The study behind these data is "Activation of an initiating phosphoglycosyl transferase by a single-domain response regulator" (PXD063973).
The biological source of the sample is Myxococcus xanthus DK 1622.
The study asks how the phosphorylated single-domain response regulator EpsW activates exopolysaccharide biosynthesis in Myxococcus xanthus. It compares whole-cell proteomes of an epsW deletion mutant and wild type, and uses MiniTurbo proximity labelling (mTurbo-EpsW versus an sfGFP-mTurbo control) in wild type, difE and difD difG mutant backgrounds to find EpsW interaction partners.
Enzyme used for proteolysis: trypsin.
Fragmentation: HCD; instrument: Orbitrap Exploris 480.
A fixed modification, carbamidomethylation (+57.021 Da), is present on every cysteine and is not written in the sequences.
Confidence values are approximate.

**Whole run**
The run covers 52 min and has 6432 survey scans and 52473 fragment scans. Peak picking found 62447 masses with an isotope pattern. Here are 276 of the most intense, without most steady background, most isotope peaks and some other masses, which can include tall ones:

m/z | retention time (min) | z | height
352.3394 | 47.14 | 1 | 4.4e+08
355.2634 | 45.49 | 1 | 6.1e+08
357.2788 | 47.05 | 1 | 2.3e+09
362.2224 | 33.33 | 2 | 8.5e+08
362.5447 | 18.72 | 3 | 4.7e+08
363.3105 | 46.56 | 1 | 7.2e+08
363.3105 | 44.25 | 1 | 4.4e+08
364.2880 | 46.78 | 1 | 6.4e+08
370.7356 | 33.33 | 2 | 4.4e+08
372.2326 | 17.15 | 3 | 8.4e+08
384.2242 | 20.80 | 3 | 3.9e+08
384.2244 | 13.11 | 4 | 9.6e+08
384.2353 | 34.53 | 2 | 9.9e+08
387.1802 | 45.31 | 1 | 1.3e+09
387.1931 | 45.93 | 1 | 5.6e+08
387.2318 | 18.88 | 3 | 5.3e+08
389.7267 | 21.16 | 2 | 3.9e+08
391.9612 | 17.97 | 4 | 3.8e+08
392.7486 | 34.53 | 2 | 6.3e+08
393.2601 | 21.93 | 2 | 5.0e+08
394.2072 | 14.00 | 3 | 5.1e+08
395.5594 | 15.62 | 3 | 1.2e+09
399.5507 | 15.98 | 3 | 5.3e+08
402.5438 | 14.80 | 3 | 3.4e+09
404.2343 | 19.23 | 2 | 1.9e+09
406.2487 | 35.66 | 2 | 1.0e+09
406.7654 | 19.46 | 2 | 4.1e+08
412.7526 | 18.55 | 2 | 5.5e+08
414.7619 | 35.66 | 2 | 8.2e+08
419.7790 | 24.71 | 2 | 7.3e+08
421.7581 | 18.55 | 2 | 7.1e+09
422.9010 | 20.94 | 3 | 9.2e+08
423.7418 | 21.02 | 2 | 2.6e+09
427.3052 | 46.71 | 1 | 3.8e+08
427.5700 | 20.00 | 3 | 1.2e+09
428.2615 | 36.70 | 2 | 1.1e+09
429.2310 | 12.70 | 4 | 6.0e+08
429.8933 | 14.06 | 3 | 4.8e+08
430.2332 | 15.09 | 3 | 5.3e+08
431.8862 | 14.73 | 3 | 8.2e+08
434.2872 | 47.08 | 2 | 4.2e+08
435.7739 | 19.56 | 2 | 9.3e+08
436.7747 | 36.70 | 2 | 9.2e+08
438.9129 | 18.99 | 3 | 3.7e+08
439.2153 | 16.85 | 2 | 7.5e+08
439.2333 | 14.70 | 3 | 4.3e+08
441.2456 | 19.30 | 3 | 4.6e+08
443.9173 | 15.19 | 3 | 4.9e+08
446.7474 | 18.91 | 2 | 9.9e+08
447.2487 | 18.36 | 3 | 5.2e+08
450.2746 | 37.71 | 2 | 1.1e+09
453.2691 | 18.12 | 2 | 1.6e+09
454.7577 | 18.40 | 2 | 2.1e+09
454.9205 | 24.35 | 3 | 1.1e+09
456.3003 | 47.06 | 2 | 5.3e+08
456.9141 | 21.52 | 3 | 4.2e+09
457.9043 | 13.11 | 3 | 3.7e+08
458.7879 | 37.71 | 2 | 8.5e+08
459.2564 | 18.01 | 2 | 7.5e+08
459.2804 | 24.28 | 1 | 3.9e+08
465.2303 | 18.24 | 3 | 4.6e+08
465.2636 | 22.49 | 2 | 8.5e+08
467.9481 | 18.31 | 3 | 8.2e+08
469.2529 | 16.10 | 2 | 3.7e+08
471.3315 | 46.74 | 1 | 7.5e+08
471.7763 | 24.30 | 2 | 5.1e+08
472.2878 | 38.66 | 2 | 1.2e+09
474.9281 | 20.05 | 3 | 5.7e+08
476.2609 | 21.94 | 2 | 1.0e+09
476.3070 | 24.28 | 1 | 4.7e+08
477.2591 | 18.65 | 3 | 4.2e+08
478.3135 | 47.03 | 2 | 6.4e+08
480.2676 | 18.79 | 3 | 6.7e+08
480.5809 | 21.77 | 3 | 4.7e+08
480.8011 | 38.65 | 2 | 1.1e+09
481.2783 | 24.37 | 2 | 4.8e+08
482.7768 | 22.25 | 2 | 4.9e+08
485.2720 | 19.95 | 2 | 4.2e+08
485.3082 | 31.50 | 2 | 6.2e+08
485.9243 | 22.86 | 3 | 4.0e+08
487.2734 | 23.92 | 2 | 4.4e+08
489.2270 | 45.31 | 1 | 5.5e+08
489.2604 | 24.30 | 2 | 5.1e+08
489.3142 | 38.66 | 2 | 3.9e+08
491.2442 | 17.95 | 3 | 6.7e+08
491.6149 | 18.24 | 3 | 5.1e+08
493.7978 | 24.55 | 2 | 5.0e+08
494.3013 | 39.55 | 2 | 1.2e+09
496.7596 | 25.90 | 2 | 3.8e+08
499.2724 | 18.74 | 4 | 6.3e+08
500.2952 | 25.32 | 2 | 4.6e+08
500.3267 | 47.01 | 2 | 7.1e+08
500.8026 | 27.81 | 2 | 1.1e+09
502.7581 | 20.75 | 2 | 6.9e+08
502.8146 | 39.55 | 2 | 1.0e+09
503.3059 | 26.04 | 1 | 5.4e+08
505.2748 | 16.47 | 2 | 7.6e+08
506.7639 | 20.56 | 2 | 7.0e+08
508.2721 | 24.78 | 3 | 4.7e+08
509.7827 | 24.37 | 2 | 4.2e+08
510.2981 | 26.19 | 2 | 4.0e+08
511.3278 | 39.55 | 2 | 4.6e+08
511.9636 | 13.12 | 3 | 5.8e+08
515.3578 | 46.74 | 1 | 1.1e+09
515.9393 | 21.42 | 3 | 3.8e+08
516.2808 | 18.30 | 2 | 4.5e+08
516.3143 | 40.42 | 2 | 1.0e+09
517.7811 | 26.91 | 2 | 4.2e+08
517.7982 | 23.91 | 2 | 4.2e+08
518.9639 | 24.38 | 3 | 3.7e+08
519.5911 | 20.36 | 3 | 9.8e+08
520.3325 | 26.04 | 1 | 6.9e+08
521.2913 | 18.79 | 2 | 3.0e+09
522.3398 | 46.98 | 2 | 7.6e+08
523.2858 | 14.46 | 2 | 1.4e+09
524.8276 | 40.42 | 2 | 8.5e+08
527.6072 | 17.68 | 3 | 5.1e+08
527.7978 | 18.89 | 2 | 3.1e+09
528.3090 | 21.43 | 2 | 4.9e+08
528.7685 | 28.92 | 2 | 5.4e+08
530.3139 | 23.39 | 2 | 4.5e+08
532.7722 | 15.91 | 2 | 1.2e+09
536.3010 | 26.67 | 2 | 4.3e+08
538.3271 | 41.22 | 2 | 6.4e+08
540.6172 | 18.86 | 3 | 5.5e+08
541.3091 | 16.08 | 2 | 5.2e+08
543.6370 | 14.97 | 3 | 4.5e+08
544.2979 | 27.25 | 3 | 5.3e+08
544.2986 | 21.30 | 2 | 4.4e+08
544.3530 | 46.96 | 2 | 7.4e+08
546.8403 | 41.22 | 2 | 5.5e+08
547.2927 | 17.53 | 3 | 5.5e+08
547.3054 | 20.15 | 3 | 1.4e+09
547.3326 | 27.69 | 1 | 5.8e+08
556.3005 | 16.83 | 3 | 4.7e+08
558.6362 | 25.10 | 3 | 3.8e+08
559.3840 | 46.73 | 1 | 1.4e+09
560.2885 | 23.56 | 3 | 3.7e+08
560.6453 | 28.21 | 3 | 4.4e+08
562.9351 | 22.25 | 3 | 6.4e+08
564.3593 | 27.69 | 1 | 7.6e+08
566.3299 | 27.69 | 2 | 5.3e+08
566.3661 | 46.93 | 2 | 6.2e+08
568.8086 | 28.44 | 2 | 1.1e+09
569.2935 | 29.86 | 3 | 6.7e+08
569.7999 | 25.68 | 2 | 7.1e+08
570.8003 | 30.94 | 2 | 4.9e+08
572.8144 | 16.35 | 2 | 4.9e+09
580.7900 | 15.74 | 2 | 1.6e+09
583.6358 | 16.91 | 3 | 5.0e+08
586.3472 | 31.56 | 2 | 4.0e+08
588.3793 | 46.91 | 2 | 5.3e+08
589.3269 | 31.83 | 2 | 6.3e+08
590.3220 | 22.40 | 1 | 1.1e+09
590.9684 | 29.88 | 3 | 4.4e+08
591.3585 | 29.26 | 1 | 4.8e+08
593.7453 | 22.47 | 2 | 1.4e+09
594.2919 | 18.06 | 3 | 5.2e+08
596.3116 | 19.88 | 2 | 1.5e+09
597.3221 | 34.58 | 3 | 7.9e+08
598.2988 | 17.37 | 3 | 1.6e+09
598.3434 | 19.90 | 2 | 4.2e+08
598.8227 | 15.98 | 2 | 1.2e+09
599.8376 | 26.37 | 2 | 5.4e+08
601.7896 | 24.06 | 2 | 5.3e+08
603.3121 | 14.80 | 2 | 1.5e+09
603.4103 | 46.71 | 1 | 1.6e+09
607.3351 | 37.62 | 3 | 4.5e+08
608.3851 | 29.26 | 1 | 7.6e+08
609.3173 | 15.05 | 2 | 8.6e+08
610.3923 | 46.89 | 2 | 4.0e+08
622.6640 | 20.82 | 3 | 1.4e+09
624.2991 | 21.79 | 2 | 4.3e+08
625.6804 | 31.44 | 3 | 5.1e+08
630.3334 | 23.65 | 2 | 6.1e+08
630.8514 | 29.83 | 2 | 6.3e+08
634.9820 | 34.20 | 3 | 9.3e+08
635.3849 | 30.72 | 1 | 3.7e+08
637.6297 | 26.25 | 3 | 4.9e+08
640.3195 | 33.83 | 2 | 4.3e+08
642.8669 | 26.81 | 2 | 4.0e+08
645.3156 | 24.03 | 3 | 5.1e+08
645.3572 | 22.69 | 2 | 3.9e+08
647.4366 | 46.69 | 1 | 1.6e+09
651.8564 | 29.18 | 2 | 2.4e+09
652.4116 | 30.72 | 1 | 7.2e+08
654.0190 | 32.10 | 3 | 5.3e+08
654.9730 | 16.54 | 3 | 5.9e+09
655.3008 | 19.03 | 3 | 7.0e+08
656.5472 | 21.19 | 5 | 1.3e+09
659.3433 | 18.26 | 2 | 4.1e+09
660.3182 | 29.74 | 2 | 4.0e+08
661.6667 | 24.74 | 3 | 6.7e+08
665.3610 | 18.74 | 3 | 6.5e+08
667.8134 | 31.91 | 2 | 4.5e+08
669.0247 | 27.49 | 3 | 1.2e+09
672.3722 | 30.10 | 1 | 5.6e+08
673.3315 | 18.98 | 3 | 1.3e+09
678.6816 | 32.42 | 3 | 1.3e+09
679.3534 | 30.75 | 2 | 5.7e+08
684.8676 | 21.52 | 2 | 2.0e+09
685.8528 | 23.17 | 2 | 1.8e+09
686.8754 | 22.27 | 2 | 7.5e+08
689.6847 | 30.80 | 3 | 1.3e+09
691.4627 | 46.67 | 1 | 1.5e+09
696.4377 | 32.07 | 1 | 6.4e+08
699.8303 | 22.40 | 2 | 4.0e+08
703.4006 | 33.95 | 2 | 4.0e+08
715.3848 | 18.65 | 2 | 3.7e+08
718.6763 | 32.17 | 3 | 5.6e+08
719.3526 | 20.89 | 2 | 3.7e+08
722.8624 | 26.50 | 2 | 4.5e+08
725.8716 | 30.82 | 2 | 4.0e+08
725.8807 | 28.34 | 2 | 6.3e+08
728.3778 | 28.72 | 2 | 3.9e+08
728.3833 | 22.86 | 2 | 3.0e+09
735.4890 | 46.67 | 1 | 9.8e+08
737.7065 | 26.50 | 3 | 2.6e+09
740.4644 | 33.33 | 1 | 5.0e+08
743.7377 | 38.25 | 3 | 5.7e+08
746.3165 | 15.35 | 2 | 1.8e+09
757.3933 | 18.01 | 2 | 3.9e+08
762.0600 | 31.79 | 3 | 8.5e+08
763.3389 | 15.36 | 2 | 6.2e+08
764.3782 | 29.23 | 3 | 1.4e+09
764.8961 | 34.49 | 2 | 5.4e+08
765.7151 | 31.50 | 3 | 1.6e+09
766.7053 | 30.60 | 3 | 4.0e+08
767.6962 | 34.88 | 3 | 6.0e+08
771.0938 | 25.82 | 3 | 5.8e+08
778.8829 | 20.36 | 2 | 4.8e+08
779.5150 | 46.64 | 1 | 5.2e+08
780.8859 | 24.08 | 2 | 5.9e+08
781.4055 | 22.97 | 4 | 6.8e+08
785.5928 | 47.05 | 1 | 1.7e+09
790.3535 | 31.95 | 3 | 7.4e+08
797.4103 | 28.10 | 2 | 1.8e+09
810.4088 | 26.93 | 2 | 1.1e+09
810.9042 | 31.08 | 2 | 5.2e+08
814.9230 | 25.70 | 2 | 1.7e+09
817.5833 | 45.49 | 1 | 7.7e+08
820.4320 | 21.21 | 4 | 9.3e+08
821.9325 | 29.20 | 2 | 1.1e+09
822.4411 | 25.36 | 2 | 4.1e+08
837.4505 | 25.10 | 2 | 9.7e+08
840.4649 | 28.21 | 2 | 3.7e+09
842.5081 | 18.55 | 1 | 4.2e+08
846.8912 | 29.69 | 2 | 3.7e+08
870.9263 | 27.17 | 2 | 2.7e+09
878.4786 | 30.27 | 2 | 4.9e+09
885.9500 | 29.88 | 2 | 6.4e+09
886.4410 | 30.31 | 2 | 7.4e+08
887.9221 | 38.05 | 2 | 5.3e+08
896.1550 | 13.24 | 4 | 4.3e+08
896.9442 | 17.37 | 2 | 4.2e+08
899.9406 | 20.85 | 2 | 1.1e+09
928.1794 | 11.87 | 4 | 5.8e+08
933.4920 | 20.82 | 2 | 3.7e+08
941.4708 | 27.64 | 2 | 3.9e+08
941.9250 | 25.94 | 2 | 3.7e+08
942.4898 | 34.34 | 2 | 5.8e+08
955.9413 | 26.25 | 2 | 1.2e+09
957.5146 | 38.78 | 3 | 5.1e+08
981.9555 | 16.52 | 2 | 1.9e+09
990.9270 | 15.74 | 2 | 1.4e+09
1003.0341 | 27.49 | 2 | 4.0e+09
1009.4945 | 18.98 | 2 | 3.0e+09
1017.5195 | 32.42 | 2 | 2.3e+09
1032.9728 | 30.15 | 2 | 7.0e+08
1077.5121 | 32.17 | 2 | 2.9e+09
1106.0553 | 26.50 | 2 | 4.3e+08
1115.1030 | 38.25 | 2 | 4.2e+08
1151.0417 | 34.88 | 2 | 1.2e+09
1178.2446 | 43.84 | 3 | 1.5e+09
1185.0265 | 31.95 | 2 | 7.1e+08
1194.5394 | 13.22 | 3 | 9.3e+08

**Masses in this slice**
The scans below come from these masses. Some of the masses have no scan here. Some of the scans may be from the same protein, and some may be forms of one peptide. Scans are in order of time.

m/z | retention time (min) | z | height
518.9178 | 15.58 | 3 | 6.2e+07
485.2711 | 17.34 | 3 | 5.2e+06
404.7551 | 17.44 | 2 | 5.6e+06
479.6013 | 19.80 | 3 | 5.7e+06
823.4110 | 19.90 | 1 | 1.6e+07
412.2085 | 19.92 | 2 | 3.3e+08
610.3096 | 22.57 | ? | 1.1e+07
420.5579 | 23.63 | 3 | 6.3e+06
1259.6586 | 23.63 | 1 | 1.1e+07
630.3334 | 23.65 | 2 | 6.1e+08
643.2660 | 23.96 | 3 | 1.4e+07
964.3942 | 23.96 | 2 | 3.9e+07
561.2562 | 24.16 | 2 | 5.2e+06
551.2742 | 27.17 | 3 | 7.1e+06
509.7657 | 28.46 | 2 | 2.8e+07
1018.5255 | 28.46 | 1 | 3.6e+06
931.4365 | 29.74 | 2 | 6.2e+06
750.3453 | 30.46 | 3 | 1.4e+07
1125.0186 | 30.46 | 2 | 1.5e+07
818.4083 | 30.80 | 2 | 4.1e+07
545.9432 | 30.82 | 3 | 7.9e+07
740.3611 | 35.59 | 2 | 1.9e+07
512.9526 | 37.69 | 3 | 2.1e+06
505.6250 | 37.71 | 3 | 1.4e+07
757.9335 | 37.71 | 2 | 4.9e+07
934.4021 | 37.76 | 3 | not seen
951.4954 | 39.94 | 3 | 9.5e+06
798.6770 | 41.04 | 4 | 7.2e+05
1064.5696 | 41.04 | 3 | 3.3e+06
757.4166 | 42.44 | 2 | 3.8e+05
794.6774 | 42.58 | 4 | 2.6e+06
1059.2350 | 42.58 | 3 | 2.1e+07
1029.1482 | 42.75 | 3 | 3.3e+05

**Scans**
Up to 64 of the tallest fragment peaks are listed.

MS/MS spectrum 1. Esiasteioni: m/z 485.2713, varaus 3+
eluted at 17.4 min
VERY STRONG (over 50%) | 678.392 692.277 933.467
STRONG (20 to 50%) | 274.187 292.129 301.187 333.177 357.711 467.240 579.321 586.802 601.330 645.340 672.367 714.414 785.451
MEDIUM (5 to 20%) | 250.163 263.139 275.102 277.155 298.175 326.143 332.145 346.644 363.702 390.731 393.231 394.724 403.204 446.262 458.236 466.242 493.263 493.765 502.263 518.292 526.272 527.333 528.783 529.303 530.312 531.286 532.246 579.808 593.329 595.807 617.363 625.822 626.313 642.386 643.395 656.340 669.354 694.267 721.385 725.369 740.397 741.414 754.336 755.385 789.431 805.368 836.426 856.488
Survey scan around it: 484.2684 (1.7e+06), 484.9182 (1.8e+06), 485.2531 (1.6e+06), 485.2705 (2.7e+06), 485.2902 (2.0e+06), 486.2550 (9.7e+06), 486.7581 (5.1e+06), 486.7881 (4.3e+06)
Best hit: KVESPAGAPVELTR
Match probability: 90%
Marked peaks: y7+ = 785.45, y6++ = 357.71, y6+ = 714.41, y4+ = 518.29, b8+ = 740.40, b7+ = 669.35, y5+ = 617.36, y7++ = 393.23
Probably mixed in: YVEKPDQFIGEK (3+), giving b2+ = 263.14, y3+ = 333.18, y4+ = 446.26, y5+ = 593.33, y6+ = 721.39, y8+ = 933.47

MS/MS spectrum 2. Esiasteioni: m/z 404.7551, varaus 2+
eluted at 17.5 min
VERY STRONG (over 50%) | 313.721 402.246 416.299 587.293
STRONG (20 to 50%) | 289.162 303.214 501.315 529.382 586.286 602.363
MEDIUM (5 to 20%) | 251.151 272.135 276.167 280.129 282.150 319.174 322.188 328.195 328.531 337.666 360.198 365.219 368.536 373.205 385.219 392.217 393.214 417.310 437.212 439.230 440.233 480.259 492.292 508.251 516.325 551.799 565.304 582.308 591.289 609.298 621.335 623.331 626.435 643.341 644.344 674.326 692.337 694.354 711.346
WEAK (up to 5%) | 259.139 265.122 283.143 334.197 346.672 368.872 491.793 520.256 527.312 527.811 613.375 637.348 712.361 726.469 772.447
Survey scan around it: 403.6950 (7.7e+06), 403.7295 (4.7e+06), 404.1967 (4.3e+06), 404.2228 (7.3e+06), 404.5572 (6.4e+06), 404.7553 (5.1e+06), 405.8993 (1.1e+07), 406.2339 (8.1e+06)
Best hit: [Gln->pyro-Glu]-QAPILKR
Match probability: 95%
Marked peaks: y5++ = 313.72, y3+ = 416.30, y2+ = 303.21, y4+ = 529.38, b3+ = 280.13, a4+ = 365.22, y5+ = 626.44, b4+ = 393.21

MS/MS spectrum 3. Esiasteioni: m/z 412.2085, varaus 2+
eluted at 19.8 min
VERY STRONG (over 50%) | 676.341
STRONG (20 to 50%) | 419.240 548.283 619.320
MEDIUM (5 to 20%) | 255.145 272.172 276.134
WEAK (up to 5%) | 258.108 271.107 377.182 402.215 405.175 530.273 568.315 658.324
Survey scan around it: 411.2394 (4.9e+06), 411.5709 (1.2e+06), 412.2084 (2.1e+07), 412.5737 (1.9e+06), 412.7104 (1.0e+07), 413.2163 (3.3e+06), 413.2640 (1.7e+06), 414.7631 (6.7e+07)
Best hit: FGAEFPR
Match probability: 99%
Marked peaks: y6+ = 676.34, y5+ = 619.32, y3+ = 419.24, y4+ = 548.28, y2+ = 272.17, y2-NH3+ = 255.15, b3+ = 276.13, y4-H2O+ = 530.27, y3-NH3+ = 402.22, internal GAE = 258.11, b4+ = 405.18, a4+ = 377.18

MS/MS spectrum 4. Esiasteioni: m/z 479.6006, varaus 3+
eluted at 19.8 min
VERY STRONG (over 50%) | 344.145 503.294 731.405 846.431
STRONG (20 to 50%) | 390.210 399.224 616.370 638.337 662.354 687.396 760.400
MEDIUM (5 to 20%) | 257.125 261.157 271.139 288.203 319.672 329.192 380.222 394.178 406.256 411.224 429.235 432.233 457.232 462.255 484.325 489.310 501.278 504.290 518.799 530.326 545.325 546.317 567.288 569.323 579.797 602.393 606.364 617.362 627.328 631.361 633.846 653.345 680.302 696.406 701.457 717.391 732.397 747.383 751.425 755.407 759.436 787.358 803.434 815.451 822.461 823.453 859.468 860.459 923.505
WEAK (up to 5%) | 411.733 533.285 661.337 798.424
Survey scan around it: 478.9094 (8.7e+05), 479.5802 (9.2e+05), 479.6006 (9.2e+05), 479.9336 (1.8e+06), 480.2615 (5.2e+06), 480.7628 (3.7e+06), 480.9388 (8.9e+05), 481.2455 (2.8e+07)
Best hit: LGETLTALHATPGR
Match probability: 99%
Marked peaks: y13++ = 662.35, y6+ = 638.34, y11++ = 569.32, y9++ = 462.26, y5+ = 501.28, y6++ = 319.67, y7+ = 751.43, y9+ = 923.51, y10++ = 518.80, y13-H2O++ = 653.35, y8+ = 822.46, y3+ = 329.19, y12++ = 633.85, y8++ = 411.73

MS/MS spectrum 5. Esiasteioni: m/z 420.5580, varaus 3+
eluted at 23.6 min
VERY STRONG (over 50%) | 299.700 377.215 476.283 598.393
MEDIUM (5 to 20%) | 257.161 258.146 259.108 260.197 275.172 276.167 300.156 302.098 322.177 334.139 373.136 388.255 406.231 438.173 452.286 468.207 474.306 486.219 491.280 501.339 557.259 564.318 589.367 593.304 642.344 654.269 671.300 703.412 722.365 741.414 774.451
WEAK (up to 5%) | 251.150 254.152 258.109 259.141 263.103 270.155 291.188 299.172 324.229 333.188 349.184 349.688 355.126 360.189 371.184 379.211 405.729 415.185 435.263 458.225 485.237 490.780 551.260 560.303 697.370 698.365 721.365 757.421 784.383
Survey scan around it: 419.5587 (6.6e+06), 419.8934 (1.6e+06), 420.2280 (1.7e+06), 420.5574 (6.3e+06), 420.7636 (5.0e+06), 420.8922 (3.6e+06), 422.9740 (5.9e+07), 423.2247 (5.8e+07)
Best hit: ADADLANIVTTR
Match probability: 99%
Marked peaks: y3+ = 377.22, y4+ = 476.28, y5+ = 589.37, y6+ = 703.41, b5+ = 486.22, b4+ = 373.14, b7+ = 671.30, b6+ = 557.26, internal ADL = 300.16, y2+ = 276.17, internal DAD = 302.10, y7+ = 774.45, b7-NH3+ = 654.27, b5-H2O+ = 468.21, y7-NH3++ = 379.21, b8+ = 784.38, y2-NH3+ = 259.14, internal DADL = 415.19, internal LAN = 299.17, a5+ = 458.23, y3-NH3+ = 360.19, b3+ = 258.11, y7-NH3+ = 757.42, b4-H2O+ = 355.13, y8-H2O++ = 435.26

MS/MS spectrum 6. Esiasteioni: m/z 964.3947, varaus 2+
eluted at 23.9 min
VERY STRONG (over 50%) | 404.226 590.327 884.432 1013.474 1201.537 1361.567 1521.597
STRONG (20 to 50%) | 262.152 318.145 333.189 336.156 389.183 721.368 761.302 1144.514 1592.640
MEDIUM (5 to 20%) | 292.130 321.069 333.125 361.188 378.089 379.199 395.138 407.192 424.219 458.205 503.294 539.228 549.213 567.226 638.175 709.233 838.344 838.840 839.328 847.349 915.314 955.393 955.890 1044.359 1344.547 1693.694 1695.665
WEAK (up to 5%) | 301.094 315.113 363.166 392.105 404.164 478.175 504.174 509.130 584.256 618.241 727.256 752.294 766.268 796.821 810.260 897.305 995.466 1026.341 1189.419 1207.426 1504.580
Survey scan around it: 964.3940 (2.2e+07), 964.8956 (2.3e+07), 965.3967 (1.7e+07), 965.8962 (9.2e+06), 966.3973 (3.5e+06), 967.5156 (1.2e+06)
Best hit: YATACCGMEYMSVAASR
Match probability: 99%
Marked peaks: y11+ = 1201.54, y12+ = 1361.57, y13+ = 1521.60, y4+ = 404.23, y9+ = 1013.47, y8+ = 884.43, y6+ = 590.33, y7+ = 721.37, b3+ = 336.16, b3-H2O+ = 318.15, y3+ = 333.19, y14+ = 1592.64, b4-H2O+ = 389.18, y2+ = 262.15, y10+ = 1144.51, y13++ = 761.30, y5+ = 503.29, precursor-NH3++ = 955.89, y15+ = 1693.69, b4+ = 407.19, precursor-H2O++ = 955.39, b5+ = 567.23, b5-H2O+ = 549.21, internal CC = 321.07, internal TAC = 333.13, b9+ = 1044.36, internal CCG = 378.09, y15++ = 847.35, y12-NH3+ = 1344.55, y15-NH3++ = 838.84, a4+ = 379.20, b8+ = 915.31, a5+ = 539.23, y15-H2O++ = 838.34, b10+ = 1207.43, y13-NH3+ = 1504.58, b8-H2O+ = 897.31, internal CCGM = 509.13, internal TAC-H2O = 315.11, internal ATAC = 404.16, b6+ = 727.26, y13-H2O++ = 752.29, y14++ = 796.82, internal ACC = 392.11, b9-H2O+ = 1026.34, y9-H2O+ = 995.47, b10-H2O+ = 1189.42, b7-H2O+ = 766.27

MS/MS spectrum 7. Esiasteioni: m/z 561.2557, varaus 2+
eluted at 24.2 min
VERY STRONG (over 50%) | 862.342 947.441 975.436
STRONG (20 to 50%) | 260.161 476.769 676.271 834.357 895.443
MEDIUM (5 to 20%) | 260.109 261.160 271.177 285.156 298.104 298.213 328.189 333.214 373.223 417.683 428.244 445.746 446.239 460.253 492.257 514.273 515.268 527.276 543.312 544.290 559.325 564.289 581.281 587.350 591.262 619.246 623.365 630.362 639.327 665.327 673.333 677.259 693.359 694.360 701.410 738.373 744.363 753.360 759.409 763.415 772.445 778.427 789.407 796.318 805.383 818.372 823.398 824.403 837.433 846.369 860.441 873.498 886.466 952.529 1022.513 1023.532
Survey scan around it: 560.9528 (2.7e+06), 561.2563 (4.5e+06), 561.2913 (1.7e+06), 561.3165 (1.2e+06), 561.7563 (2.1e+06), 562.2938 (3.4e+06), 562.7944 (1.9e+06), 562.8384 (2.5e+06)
Best hit: RDESMGWLQ
Match probability: 95%
Marked peaks: b7+ = 862.34, a8+ = 947.44, b8+ = 975.44, b6+ = 676.27, y2+ = 260.16, a7+ = 834.36, b5+ = 619.25, y3+ = 446.24

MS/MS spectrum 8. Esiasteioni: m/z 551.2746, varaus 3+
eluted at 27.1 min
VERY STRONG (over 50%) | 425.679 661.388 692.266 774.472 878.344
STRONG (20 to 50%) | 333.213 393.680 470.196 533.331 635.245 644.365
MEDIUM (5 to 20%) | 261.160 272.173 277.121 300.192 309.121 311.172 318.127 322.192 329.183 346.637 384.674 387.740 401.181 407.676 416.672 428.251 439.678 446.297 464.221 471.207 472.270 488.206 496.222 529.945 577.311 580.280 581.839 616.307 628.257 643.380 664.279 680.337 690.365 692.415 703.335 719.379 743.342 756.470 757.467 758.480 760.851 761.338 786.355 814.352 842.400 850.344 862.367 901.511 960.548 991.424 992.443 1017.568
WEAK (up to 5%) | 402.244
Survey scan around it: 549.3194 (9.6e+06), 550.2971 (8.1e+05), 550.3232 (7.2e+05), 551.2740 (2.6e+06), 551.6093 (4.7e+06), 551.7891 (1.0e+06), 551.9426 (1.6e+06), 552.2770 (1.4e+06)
Best hit: RDESM[Oxidation]GWLQSIVSK
Match probability: 99%
Marked peaks: b6+ = 692.27, y7+ = 774.47, y6+ = 661.39, b7+ = 878.34, y5+ = 533.33, y6-NH3+ = 644.37, b5+ = 635.25, y3+ = 333.21, b4-H2O+ = 470.20, b7++ = 439.68, b4+ = 488.21, b8+ = 991.42, b5-H2O++ = 309.12, internal LQS = 329.18, y6-H2O+ = 643.38, y9+ = 1017.57, y7-H2O+ = 756.47, b7-CH4SO+ = 814.35, y4+ = 446.30, b8++ = 496.22, y6-H2O++ = 322.19, b6++ = 346.64, y8+ = 960.55, internal LQS-H2O = 311.17, b5++ = 318.13, y7++ = 387.74, b3+ = 401.18, internal QSIV = 428.25, internal SIV = 300.19, precursor-CH4SO+++ = 529.95, y8-NH3++ = 472.27

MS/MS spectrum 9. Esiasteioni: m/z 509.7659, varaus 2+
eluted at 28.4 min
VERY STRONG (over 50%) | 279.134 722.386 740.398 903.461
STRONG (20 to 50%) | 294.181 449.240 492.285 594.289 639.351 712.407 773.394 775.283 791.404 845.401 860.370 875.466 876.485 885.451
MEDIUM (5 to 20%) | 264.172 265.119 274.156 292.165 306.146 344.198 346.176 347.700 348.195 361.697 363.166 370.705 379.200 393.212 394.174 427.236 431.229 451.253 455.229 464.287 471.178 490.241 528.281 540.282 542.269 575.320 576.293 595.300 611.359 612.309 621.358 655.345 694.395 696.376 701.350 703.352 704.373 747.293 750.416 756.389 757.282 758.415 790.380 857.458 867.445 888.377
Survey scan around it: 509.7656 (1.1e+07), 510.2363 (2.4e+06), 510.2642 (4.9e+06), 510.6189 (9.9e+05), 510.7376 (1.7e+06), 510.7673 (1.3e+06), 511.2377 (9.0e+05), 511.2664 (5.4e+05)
Best hit: KYSLFTYP
Match probability: 98%
Marked peaks: b6-H2O+ = 722.39, b6+ = 740.40, y2+ = 279.13, b7+ = 903.46, b7-H2O+ = 885.45, a7+ = 875.47, b5+ = 639.35, b4+ = 492.29, a6+ = 712.41, internal SLFT = 449.24, a5+ = 611.36, b6-H2O++ = 361.70, a2+ = 264.17, b2+ = 292.17, internal SLF = 348.20, internal TY = 265.12, b6++ = 370.71, b3+ = 379.20, a4+ = 464.29, b2-H2O+ = 274.16

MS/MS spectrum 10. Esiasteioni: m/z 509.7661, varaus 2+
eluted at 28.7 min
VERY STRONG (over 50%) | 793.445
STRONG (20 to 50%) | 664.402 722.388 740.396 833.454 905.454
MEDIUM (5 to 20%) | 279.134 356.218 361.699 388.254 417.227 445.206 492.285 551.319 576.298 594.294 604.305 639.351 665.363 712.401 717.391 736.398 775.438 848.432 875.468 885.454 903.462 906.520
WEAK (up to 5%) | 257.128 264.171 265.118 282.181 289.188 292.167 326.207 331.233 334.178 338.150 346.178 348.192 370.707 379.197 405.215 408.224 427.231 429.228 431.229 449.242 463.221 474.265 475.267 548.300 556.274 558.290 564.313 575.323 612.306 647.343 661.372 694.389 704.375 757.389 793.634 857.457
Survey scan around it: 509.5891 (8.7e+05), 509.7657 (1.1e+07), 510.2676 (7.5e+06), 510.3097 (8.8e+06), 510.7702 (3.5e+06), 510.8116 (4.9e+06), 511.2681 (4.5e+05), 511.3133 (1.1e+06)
The same precursor as scan 9 and at about the same time. Recurring here: scan 9's b2+, b3+, b4+, b5+, b6+, b6++, b7+ and y2+.
Best hit: KYSLFTYP
Match probability: 98%
Marked peaks: b6-H2O+ = 722.39, b6+ = 740.40, b7+ = 903.46, y2+ = 279.13, b5+ = 639.35, b7-H2O+ = 885.45, a7+ = 875.47, b4+ = 492.29, b6-H2O++ = 361.70, a6+ = 712.40, internal SLFT = 449.24, b2+ = 292.17, a2+ = 264.17, internal SLF = 348.19, b3+ = 379.20, b4-H2O+ = 474.27, b6++ = 370.71

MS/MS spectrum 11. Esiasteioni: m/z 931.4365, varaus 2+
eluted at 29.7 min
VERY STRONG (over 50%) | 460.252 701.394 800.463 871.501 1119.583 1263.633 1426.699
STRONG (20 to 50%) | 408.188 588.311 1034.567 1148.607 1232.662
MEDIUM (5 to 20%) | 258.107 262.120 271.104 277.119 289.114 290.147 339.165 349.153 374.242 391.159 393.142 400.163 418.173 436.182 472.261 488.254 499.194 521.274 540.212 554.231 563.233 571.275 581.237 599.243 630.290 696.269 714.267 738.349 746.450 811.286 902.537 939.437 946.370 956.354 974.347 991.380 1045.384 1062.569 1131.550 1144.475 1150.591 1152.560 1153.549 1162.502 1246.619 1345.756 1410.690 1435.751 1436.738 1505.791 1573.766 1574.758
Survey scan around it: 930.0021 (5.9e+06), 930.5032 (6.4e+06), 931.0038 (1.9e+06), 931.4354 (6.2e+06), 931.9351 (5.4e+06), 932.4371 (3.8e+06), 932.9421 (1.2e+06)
Best hit: SSGGFYDNYAVLQGIDR
Match probability: 99%
Marked peaks: y6+ = 701.39, y8+ = 871.50, y11+ = 1263.63, y12+ = 1426.70, y4+ = 460.25, y7+ = 800.46, y5+ = 588.31, y10+ = 1148.61, y9+ = 1034.57, a5+ = 408.19, y2+ = 290.15, b4+ = 289.11, b5+ = 436.18, b5-H2O+ = 418.17, b8-NH3+ = 811.29, b7+ = 714.27, b10-NH3+ = 1045.38, b4-H2O+ = 271.10, b9-NH3+ = 974.35, b9+ = 991.38, y13+ M+1 = 1574.76, b6-H2O+ = 581.24, b6+ = 599.24, internal GGF = 262.12, b7-H2O+ = 696.27, y13+ = 1573.77, internal NYA = 349.15, internal FYDN = 540.21, internal YDN = 393.14

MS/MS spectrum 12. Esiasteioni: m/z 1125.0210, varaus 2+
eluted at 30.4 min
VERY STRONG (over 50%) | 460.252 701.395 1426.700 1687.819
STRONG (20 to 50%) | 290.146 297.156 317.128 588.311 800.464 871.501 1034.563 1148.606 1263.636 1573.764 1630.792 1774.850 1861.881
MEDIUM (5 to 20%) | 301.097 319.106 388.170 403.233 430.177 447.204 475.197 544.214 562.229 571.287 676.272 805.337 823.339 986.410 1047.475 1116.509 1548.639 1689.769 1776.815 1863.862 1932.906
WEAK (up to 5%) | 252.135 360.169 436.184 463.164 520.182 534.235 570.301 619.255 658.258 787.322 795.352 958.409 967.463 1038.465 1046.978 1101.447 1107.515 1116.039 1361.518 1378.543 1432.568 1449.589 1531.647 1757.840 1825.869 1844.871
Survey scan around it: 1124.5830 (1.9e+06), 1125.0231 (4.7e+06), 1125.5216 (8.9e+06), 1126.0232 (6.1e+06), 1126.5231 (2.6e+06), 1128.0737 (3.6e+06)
Compared with scan 11, this peptide measures about 387.17 Da heavier. The peaks in common include that scan's y6+, y7+, y8+, y9+, y10+, y11+, y12+ and y13+. Moved by the same mass: scan 11's b4+ to 676.27 (b8+ here), b5+ to 823.34 (b9+ here), b6+ to 986.41 (b10+ here), b7+ to 1101.45 (b11+ here), b9+ to 1378.54 (b13+ here).
Best hit: GVCASSGGFYDNYAVLQGIDR
Match probability: 99%
Marked peaks: y6+ = 701.40, y4+ = 460.25, y12+ = 1426.70, y15+ = 1687.82, y5+ = 588.31, y16+ = 1774.85, y8+ = 871.50, y17+ = 1861.88, b3+ = 317.13, y11+ = 1263.64, y7+ = 800.46, y14+ = 1630.79, y10+ = 1148.61, y2+ = 290.15, y13+ = 1573.76, y9+ = 1034.56, y18+ = 1932.91, b4+ = 388.17, internal CAS = 319.11, b5+ = 475.20, y5-NH3+ = 571.29, a5+ = 447.20, b9+ = 823.34, b9-H2O+ = 805.34, precursor-NH3++ = 1116.51, y19++ M+1 = 1047.48, internal CAS-H2O = 301.10, b15+ = 1548.64, b10+ = 986.41, b6+ = 562.23, b6-H2O+ = 544.21, y3+ = 403.23, b8+ = 676.27, y19-NH3++ = 1038.47, b8-H2O+ = 658.26, b13-NH3+ = 1361.52, b7+ = 619.26, a9+ = 795.35, y17-NH3+ = 1844.87, b14+ = 1449.59, b13+ = 1378.54, b14-NH3+ = 1432.57, a6+ = 534.24, a10+ = 958.41, a4+ = 360.17, y19++ = 1046.98, b11+ = 1101.45, y5-H2O+ = 570.30

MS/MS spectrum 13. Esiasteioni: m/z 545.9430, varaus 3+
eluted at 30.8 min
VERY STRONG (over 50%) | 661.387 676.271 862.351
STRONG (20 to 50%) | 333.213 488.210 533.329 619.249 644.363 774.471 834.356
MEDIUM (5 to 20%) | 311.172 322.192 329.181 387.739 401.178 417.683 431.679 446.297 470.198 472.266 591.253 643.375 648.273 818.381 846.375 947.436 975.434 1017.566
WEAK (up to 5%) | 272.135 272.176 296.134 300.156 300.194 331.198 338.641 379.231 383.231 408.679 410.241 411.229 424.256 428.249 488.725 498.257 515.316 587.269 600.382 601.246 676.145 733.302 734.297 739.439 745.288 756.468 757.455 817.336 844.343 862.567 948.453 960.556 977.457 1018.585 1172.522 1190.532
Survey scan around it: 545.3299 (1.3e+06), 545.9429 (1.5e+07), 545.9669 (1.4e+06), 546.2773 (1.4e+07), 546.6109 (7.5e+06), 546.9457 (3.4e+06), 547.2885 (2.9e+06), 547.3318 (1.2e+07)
Relative to scan 8, the neutral mass is about 15.99 Da lighter. The peaks in common include that scan's y3+, y4+, y5+, y6+, y7+, y7++, y8+ and y9+. Shifted by that mass, divided by the ion's charge: scan 8's b5+ to 619.25, b6+ to 676.27, b6++ to 338.64, b7+ to 862.35, b7++ to 431.68.
Best hit: RDESMGWLQSIVSK
Match probability: 99%
Marked peaks: b6+ = 676.27, b7+ = 862.35, y6+ = 661.39, y5+ = 533.33, y7+ = 774.47, y6-NH3+ = 644.36, b4+ = 488.21, b5+ = 619.25, a7+ = 834.36, y3+ = 333.21, b8+ = 975.43, b7++ = 431.68, internal LQS = 329.18, y6-H2O+ = 643.38, a6+ = 648.27, a5+ = 591.25, y4+ = 446.30, internal LQS-H2O = 311.17, y7++ = 387.74, a8+ = 947.44, y6-H2O++ = 322.19, b4-H2O+ = 470.20, y9+ = 1017.57, b3+ = 401.18, y8-NH3++ = 472.27, internal QSIV = 428.25, y8+ = 960.56, b2+ = 272.14, y6++ = 331.20, b10-H2O+ = 1172.52, y5-H2O+ = 515.32, internal SIV = 300.19, b6++ = 338.64, b7-H2O+ = 844.34, y7-H2O+ = 756.47, b10+ = 1190.53

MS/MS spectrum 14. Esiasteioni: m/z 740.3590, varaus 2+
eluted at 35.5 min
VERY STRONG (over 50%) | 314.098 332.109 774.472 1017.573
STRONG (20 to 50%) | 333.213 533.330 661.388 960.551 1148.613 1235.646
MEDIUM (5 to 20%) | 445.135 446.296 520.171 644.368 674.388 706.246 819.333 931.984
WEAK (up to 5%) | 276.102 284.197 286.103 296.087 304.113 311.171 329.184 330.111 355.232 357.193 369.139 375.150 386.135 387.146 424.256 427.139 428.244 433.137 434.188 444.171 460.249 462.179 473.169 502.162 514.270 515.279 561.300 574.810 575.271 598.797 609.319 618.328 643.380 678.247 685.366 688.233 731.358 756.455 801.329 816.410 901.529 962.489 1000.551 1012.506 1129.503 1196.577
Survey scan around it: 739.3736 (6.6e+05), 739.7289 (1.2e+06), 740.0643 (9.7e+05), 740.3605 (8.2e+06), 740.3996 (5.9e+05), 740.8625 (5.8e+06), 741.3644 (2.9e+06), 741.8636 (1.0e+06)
Compared with scan 13, the neutral mass is about 156.10 Da lighter. Recurring here: scan 13's y3+, y4+, y5+, y6+, y7+, y8+ and y9+. Moved by the same mass: that scan's b4+ to 332.11 (b3+ here), b6+ to 520.17 (b5+ here), b7+ to 706.25 (b6+ here), b8+ to 819.33 (b7+ here).
Best hit: DESMGWLQSIVSK
Match probability: 99%
Marked peaks: y9+ = 1017.57, y7+ = 774.47, b3-H2O+ = 314.10, b3+ = 332.11, y6+ = 661.39, y8+ = 960.55, y11+ = 1235.65, y3+ = 333.21, y5+ = 533.33, y10+ = 1148.61, y4+ = 446.30, b5+ = 520.17, b6+ = 706.25, b4-H2O+ = 445.14, b7+ = 819.33, internal LQS = 329.18, b6-H2O+ = 688.23, internal SMGW = 462.18, y6-H2O+ = 643.38, a3+ = 304.11, internal MGW = 375.15, b5-H2O+ = 502.16, internal SMG = 276.10, y10++ = 574.81, internal LQS-H2O = 311.17, y11++ = 618.33, precursor-H2O++ = 731.36, y7-H2O+ = 756.46, y9-NH3+ = 1000.55, b10-H2O+ = 1129.50, b7-H2O+ = 801.33, internal GWL = 357.19, y11-H2O++ = 609.32
Probably mixed in: LIGAPPGYVGFDQGGLLTDAVR (3+), giving b3+ = 284.20, b4+ = 355.23, y4+ = 460.25, y5+ = 561.30

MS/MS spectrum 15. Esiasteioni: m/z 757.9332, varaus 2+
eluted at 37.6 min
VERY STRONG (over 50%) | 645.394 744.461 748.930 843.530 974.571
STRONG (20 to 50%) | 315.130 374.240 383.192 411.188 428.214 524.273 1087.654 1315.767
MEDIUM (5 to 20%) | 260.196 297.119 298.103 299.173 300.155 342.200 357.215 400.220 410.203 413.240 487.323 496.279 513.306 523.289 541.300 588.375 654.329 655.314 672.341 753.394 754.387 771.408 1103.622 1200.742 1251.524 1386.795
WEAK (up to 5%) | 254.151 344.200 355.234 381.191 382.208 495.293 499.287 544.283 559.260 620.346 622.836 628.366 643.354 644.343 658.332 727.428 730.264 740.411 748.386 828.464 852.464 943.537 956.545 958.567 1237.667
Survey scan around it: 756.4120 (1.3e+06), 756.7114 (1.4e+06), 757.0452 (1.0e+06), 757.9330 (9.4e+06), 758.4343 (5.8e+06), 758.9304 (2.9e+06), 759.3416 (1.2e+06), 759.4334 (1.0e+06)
Best hit: QADLLMVVGTINLK
Match probability: 99%
Marked peaks: y9+ = 974.57, y7+ = 744.46, y8+ = 843.53, y6+ = 645.39, precursor-H2O++ = 748.93, y10+ = 1087.65, b3+ = 315.13, b4-NH3+ = 411.19, b5-NH3+ = 524.27, b4+ = 428.21, y12+ = 1315.77, y3+ = 374.24, b3-H2O+ = 297.12, b5+ = 541.30, b4-H2O+ = 410.20, b6-NH3+ = 655.31, y11+ = 1200.74, b3-NH3+ = 298.10, b5-H2O+ = 523.29, y5+ = 588.38, y4+ = 487.32, internal ADL = 300.16, a4+ = 400.22, b6+ = 672.34, a5+ = 513.31, b7-H2O+ = 753.39, internal ADLL = 413.24, b7+ = 771.41, b6-H2O+ = 654.33, b7-NH3+ = 754.39, y3-NH3+ = 357.22, y2+ = 260.20, y13+ = 1386.80, internal DLL = 342.20, b8-H2O+ = 852.46, b12-H2O+ = 1237.67, y7-NH3+ = 727.43, internal LMV = 344.20, y6-NH3+ = 628.37, a6+ = 644.34

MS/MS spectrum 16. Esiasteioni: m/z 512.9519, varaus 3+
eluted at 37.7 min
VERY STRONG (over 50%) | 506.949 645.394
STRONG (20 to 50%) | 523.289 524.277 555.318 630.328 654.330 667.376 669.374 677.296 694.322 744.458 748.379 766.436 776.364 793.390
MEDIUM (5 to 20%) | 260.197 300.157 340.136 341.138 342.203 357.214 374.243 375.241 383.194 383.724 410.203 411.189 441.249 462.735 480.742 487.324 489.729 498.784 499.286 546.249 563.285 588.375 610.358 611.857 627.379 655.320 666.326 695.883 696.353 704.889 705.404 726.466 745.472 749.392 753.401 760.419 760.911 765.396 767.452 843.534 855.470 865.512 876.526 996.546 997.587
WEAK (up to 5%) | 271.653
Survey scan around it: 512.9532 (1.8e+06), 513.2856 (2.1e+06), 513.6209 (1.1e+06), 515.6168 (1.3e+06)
Best hit: no peptide assigned

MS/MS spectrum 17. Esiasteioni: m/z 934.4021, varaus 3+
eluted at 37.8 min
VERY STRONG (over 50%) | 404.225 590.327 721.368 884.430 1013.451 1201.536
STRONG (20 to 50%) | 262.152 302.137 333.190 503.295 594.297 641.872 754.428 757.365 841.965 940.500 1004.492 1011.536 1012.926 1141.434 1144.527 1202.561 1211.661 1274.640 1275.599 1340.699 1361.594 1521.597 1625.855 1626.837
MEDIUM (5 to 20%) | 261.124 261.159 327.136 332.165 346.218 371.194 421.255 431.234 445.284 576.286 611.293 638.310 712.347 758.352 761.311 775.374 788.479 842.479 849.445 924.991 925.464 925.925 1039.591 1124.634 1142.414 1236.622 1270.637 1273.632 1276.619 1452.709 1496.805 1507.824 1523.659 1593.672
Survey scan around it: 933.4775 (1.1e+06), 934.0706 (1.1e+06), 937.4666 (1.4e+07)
Best hit: YSLFTYPYATACCGMEYMSVAASR isolated at M+2
Match probability: 90%
Marked peaks: y6+ = 590.33, y7+ = 721.37, y8+ = 884.43, y4+ = 404.23, y11+ = 1201.54, y18++ = 1012.93, y13+ = 1521.60, b6-H2O+ = 757.37, y3+ = 333.19, y10+ = 1144.53, y5+ = 503.30, b5-H2O+ = 594.30, y2+ = 262.15, y13++ = 761.31, b6+ = 775.37

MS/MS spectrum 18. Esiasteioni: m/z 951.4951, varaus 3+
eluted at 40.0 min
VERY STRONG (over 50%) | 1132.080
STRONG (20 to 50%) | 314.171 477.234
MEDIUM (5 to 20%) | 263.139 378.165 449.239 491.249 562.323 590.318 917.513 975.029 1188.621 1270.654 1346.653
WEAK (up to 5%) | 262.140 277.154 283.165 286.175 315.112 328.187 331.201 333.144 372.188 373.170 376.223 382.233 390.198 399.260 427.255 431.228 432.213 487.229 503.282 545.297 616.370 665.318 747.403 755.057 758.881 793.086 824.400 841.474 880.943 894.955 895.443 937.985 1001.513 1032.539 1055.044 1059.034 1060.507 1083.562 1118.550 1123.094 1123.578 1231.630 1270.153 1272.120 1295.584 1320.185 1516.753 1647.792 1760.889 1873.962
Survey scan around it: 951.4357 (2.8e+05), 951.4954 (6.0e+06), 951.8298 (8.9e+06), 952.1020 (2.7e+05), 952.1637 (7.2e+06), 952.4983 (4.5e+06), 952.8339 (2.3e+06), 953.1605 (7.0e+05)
Best hit: VDVYIPGCPPRPEQVLDGLMLLQDK
Match probability: 99%
Marked peaks: y20++ = 1132.08, b3+ = 314.17, b4+ = 477.23, internal DVYI = 491.25, a4+ = 449.24, internal DVY = 378.17, b5+ = 590.32, y17++ = 975.03, y22++ M+1 = 1270.65, y8+ = 917.51, internal VY = 263.14, a5+ = 562.32, y21++ = 1188.62, y20-NH3++ = 1123.58, y22++ = 1270.15, internal VLD = 328.19, y4+ = 503.28, internal YI = 277.15, y3+ = 390.20, y19++ = 1083.56, internal VYI = 376.22, internal PGC = 315.11, a3+ = 286.18, y5+ = 616.37, y9+ = 1032.54, y6+ = 747.40, y2+ = 262.14, y3-H2O+ = 372.19, internal YIPG = 431.23, y3-NH3+ = 373.17, internal PGCPPR = 665.32, y18++ = 1055.04

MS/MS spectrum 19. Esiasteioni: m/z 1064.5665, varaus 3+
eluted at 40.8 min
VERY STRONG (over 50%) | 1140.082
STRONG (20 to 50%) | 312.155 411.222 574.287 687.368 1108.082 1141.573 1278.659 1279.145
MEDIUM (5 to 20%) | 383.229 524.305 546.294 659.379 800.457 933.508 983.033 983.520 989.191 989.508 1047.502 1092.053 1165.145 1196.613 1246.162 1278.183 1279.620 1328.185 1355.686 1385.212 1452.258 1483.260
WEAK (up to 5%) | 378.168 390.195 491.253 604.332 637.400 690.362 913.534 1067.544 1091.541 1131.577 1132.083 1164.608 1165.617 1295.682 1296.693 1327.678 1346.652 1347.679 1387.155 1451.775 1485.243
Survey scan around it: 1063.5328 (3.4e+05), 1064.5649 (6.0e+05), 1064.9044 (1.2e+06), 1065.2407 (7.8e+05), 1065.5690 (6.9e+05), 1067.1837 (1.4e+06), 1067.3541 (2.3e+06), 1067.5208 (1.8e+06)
Best hit: IIPVDVYIPGCPPRPEQVLDGLM[Oxidation]LLQDK
Match probability: 90%
Marked peaks: y20++ = 1140.08, internal PVDVY = 574.29, internal PVD = 312.16, internal PVDVYI = 687.37, y20-CH4SO++ = 1108.08, internal PVDV = 411.22, y21++ = 1196.61, y26++ = 1483.26, y24++ = 1385.21, b7+ = 800.46, y8+ = 933.51, y23++ M+1 = 1328.19, y17++ = 983.03, y20-NH3++ M+1 = 1132.08, b8+ = 913.53, internal DVY = 378.17, internal DVYI = 491.25, b6+ = 637.40, y19++ = 1091.54, y20-NH3++ = 1131.58, y23++ = 1327.68, y3+ = 390.20, y23-CH4SO++ = 1295.68

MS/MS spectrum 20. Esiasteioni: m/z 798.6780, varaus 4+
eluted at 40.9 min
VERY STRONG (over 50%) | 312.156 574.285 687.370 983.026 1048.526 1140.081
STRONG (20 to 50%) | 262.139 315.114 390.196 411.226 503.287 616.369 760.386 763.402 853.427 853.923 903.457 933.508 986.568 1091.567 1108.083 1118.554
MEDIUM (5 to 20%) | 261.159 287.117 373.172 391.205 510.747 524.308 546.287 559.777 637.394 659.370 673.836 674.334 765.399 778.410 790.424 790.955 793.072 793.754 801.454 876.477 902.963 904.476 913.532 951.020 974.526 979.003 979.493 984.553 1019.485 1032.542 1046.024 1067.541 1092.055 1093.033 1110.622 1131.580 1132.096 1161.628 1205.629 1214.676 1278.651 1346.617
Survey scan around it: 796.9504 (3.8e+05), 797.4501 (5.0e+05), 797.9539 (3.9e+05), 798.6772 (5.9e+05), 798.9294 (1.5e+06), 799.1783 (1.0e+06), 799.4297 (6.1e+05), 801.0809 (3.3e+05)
The same neutral mass as scan 19, in a different charge state and at about the same time. Recurring here: scan 19's b6+, b8+, y3+, y8+, y17++ and y20++.
Best hit: IIPVDVYIPGCPPRPEQVLDGLM[Oxidation]LLQDK
Match probability: 90%
Marked peaks: internal PVDVYI = 687.37, y20++ = 1140.08, internal PVDVY = 574.29, y9+ = 1048.53, internal PVD = 312.16, y17++ = 983.03, y20+++ = 760.39, y6+ = 763.40, internal PVDV = 411.23, y8+ = 933.51, y5+ = 616.37, y20-CH4SO++ = 1108.08, internal PGC = 315.11, y4+ = 503.29, y3+ = 390.20, y19++ = 1091.57, y2+ = 262.14, y20-NH3++ = 1131.58, b8+ = 913.53, b6+ = 637.39, y7+ = 876.48, y17-NH3++ = 974.53, y10+ = 1161.63, y3-NH3+ = 373.17

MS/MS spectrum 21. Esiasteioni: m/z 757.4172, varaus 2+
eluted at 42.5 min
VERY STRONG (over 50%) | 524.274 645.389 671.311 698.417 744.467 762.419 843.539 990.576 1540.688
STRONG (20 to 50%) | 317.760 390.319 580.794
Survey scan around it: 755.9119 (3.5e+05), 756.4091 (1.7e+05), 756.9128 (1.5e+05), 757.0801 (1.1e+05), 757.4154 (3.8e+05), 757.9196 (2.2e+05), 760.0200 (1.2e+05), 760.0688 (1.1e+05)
Relative to scan 15, the neutral mass is about 1.03 Da lighter. Recurring here: scan 15's y6+, y7+ and y8+. Moved by the same mass: scan 15's b6+ to 671.31.
Best hit: [Gln->pyro-Glu]-QADLLM[Oxidation]VVGTINLK
Match probability: 90%
Marked peaks: y6+ = 645.39, y7+ = 744.47, y8+ = 843.54, y9+ = 990.58, b6+ = 671.31, b5+ = 524.27

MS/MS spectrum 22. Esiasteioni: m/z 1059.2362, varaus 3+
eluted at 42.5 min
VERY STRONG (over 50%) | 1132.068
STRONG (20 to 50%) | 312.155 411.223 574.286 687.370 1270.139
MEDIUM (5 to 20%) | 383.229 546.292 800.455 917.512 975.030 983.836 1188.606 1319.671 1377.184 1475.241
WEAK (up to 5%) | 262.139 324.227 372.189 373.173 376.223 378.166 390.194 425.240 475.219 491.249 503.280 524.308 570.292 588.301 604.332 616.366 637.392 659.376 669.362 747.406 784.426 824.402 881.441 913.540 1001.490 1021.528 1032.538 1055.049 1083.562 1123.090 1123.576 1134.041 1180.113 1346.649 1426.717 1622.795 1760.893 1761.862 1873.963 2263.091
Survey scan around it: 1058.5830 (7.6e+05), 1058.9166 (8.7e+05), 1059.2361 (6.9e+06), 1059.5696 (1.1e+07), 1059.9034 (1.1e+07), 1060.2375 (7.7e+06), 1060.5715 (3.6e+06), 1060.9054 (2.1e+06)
Compared with scan 19, the neutral mass is about 15.99 Da lighter. Recurring here: scan 19's b6+, b7+, b8+ and y3+. Moved by the same mass, divided by the ion's charge: scan 19's y8+ to 917.51, y17++ to 975.03, y19++ to 1083.56, y20++ to 1132.07, y21++ to 1188.61.
Best hit: IIPVDVYIPGCPPRPEQVLDGLMLLQDK
Match probability: 99%
Marked peaks: y20++ = 1132.07, internal PVD = 312.16, internal PVDVY = 574.29, internal PVDVYI = 687.37, internal PVDV = 411.22, y22++ = 1270.14, y21++ = 1188.61, y24++ = 1377.18, y26++ = 1475.24, y8+ = 917.51, b7+ = 800.46, y17++ = 975.03, y23++ = 1319.67, internal DVY = 378.17, internal DVYI = 491.25, y4+ = 503.28, y20-NH3++ = 1123.58, b6+ = 637.39, b8+ = 913.54, y19++ = 1083.56, y3+ = 390.19, y25++ = 1426.72, y5+ = 616.37, b3+ = 324.23, y18++ = 1055.05, y2+ = 262.14, y6+ = 747.41, y20-H2O++ = 1123.09, y9+ = 1032.54, internal IPVD = 425.24, y21-NH3++ = 1180.11, y3-H2O+ = 372.19, y3-NH3+ = 373.17, internal VYI = 376.22

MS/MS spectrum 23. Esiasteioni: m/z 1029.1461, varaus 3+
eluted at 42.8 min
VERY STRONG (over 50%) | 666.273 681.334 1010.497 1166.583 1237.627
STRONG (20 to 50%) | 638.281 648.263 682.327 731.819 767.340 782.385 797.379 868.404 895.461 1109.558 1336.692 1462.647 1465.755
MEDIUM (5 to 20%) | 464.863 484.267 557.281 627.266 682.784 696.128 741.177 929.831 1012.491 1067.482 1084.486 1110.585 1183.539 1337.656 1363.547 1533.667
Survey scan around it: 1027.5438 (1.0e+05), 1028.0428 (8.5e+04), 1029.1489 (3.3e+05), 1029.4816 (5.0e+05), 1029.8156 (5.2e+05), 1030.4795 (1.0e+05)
Best hit: YSDGSGVPEDGVEAVASEVAGVDLTPFFDR
Match probability: 90%
Marked peaks: y10+ = 1166.58, b7+ = 666.27, y8+ = 1010.50, y5+ = 681.33, y11+ = 1237.63, y6+ = 782.39, b7-H2O+ = 648.26, y7+ = 895.46, y12+ = 1336.69, y13+ = 1465.76, b15+ = 1462.65, y9+ = 1109.56, a7+ = 638.28, b16+ = 1533.67, b14+ = 1363.55, internal PEDGVE = 627.27

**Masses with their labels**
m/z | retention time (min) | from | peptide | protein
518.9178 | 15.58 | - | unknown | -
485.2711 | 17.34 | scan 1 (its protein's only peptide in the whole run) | KVESPAGAPVELTR | phoP3 (rests on one peptide)
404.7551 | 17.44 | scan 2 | [Gln->pyro-Glu]-QAPILKR | nuoB
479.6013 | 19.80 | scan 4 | LGETLTALHATPGR | Peptidase, M61 (Glycyl aminopeptidase) family (Q1D977)
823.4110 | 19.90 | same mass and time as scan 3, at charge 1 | FGAEFPR | nuoB
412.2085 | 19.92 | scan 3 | FGAEFPR | nuoB
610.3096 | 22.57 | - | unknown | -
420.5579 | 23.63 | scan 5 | ADADLANIVTTR | nuoB
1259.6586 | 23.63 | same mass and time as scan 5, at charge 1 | ADADLANIVTTR | nuoB
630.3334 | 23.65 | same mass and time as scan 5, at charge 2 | ADADLANIVTTR | nuoB
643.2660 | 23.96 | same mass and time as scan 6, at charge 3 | YATACCGMEYMSVAASR | nuoB
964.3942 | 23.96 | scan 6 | YATACCGMEYMSVAASR | nuoB
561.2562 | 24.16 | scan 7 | RDESMGWLQ | nuoB
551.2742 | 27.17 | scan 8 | RDESM[Oxidation]GWLQSIVSK | nuoB
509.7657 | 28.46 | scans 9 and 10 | KYSLFTYP | nuoB
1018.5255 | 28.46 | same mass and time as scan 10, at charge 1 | KYSLFTYP | nuoB
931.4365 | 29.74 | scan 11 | SSGGFYDNYAVLQGIDR | nuoB
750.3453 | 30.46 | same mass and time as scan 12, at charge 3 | GVCASSGGFYDNYAVLQGIDR | nuoB
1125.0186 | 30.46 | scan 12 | GVCASSGGFYDNYAVLQGIDR | nuoB
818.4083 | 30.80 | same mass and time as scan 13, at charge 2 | RDESMGWLQSIVSK | nuoB
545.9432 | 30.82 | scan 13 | RDESMGWLQSIVSK | nuoB
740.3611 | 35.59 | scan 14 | DESMGWLQSIVSK | nuoB
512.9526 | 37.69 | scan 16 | unknown | -
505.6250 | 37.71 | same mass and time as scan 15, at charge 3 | QADLLMVVGTINLK | nuoB
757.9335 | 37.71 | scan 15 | QADLLMVVGTINLK | nuoB
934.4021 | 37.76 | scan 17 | YSLFTYPYATACCGMEYMSVAASR isolated at M+2 | nuoB
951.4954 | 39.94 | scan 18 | VDVYIPGCPPRPEQVLDGLMLLQDK | nuoB
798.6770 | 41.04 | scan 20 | IIPVDVYIPGCPPRPEQVLDGLM[Oxidation]LLQDK | nuoB
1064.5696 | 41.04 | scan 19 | IIPVDVYIPGCPPRPEQVLDGLM[Oxidation]LLQDK | nuoB
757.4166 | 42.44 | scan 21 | [Gln->pyro-Glu]-QADLLM[Oxidation]VVGTINLK | nuoB
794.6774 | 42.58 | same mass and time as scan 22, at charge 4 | IIPVDVYIPGCPPRPEQVLDGLMLLQDK | nuoB
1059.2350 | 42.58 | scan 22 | IIPVDVYIPGCPPRPEQVLDGLMLLQDK | nuoB
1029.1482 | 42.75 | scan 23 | YSDGSGVPEDGVEAVASEVAGVDLTPFFDR | Peptidase, M61 (Glycyl aminopeptidase) family (Q1D977)

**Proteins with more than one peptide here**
- Scans 2, 3, 5, 6, 7, 8, 9, 10, 11, 12, 13, 14, 15, 17, 18, 19, 20, 21 and 22: 14 peptides of NADH-quinone oxidoreductase subunit B (nuoB, Q1D8S3). These scans cover residues 2-27, 34-58, 64-70, 75-95 and 110-158 of its 187 residues.
- Scans 4 and 23: 2 peptides of Peptidase, M61 (Glycyl aminopeptidase) family (MXAN_2577, Q1D977). These scans cover residues 322-335 and 401-430 of its 591 residues.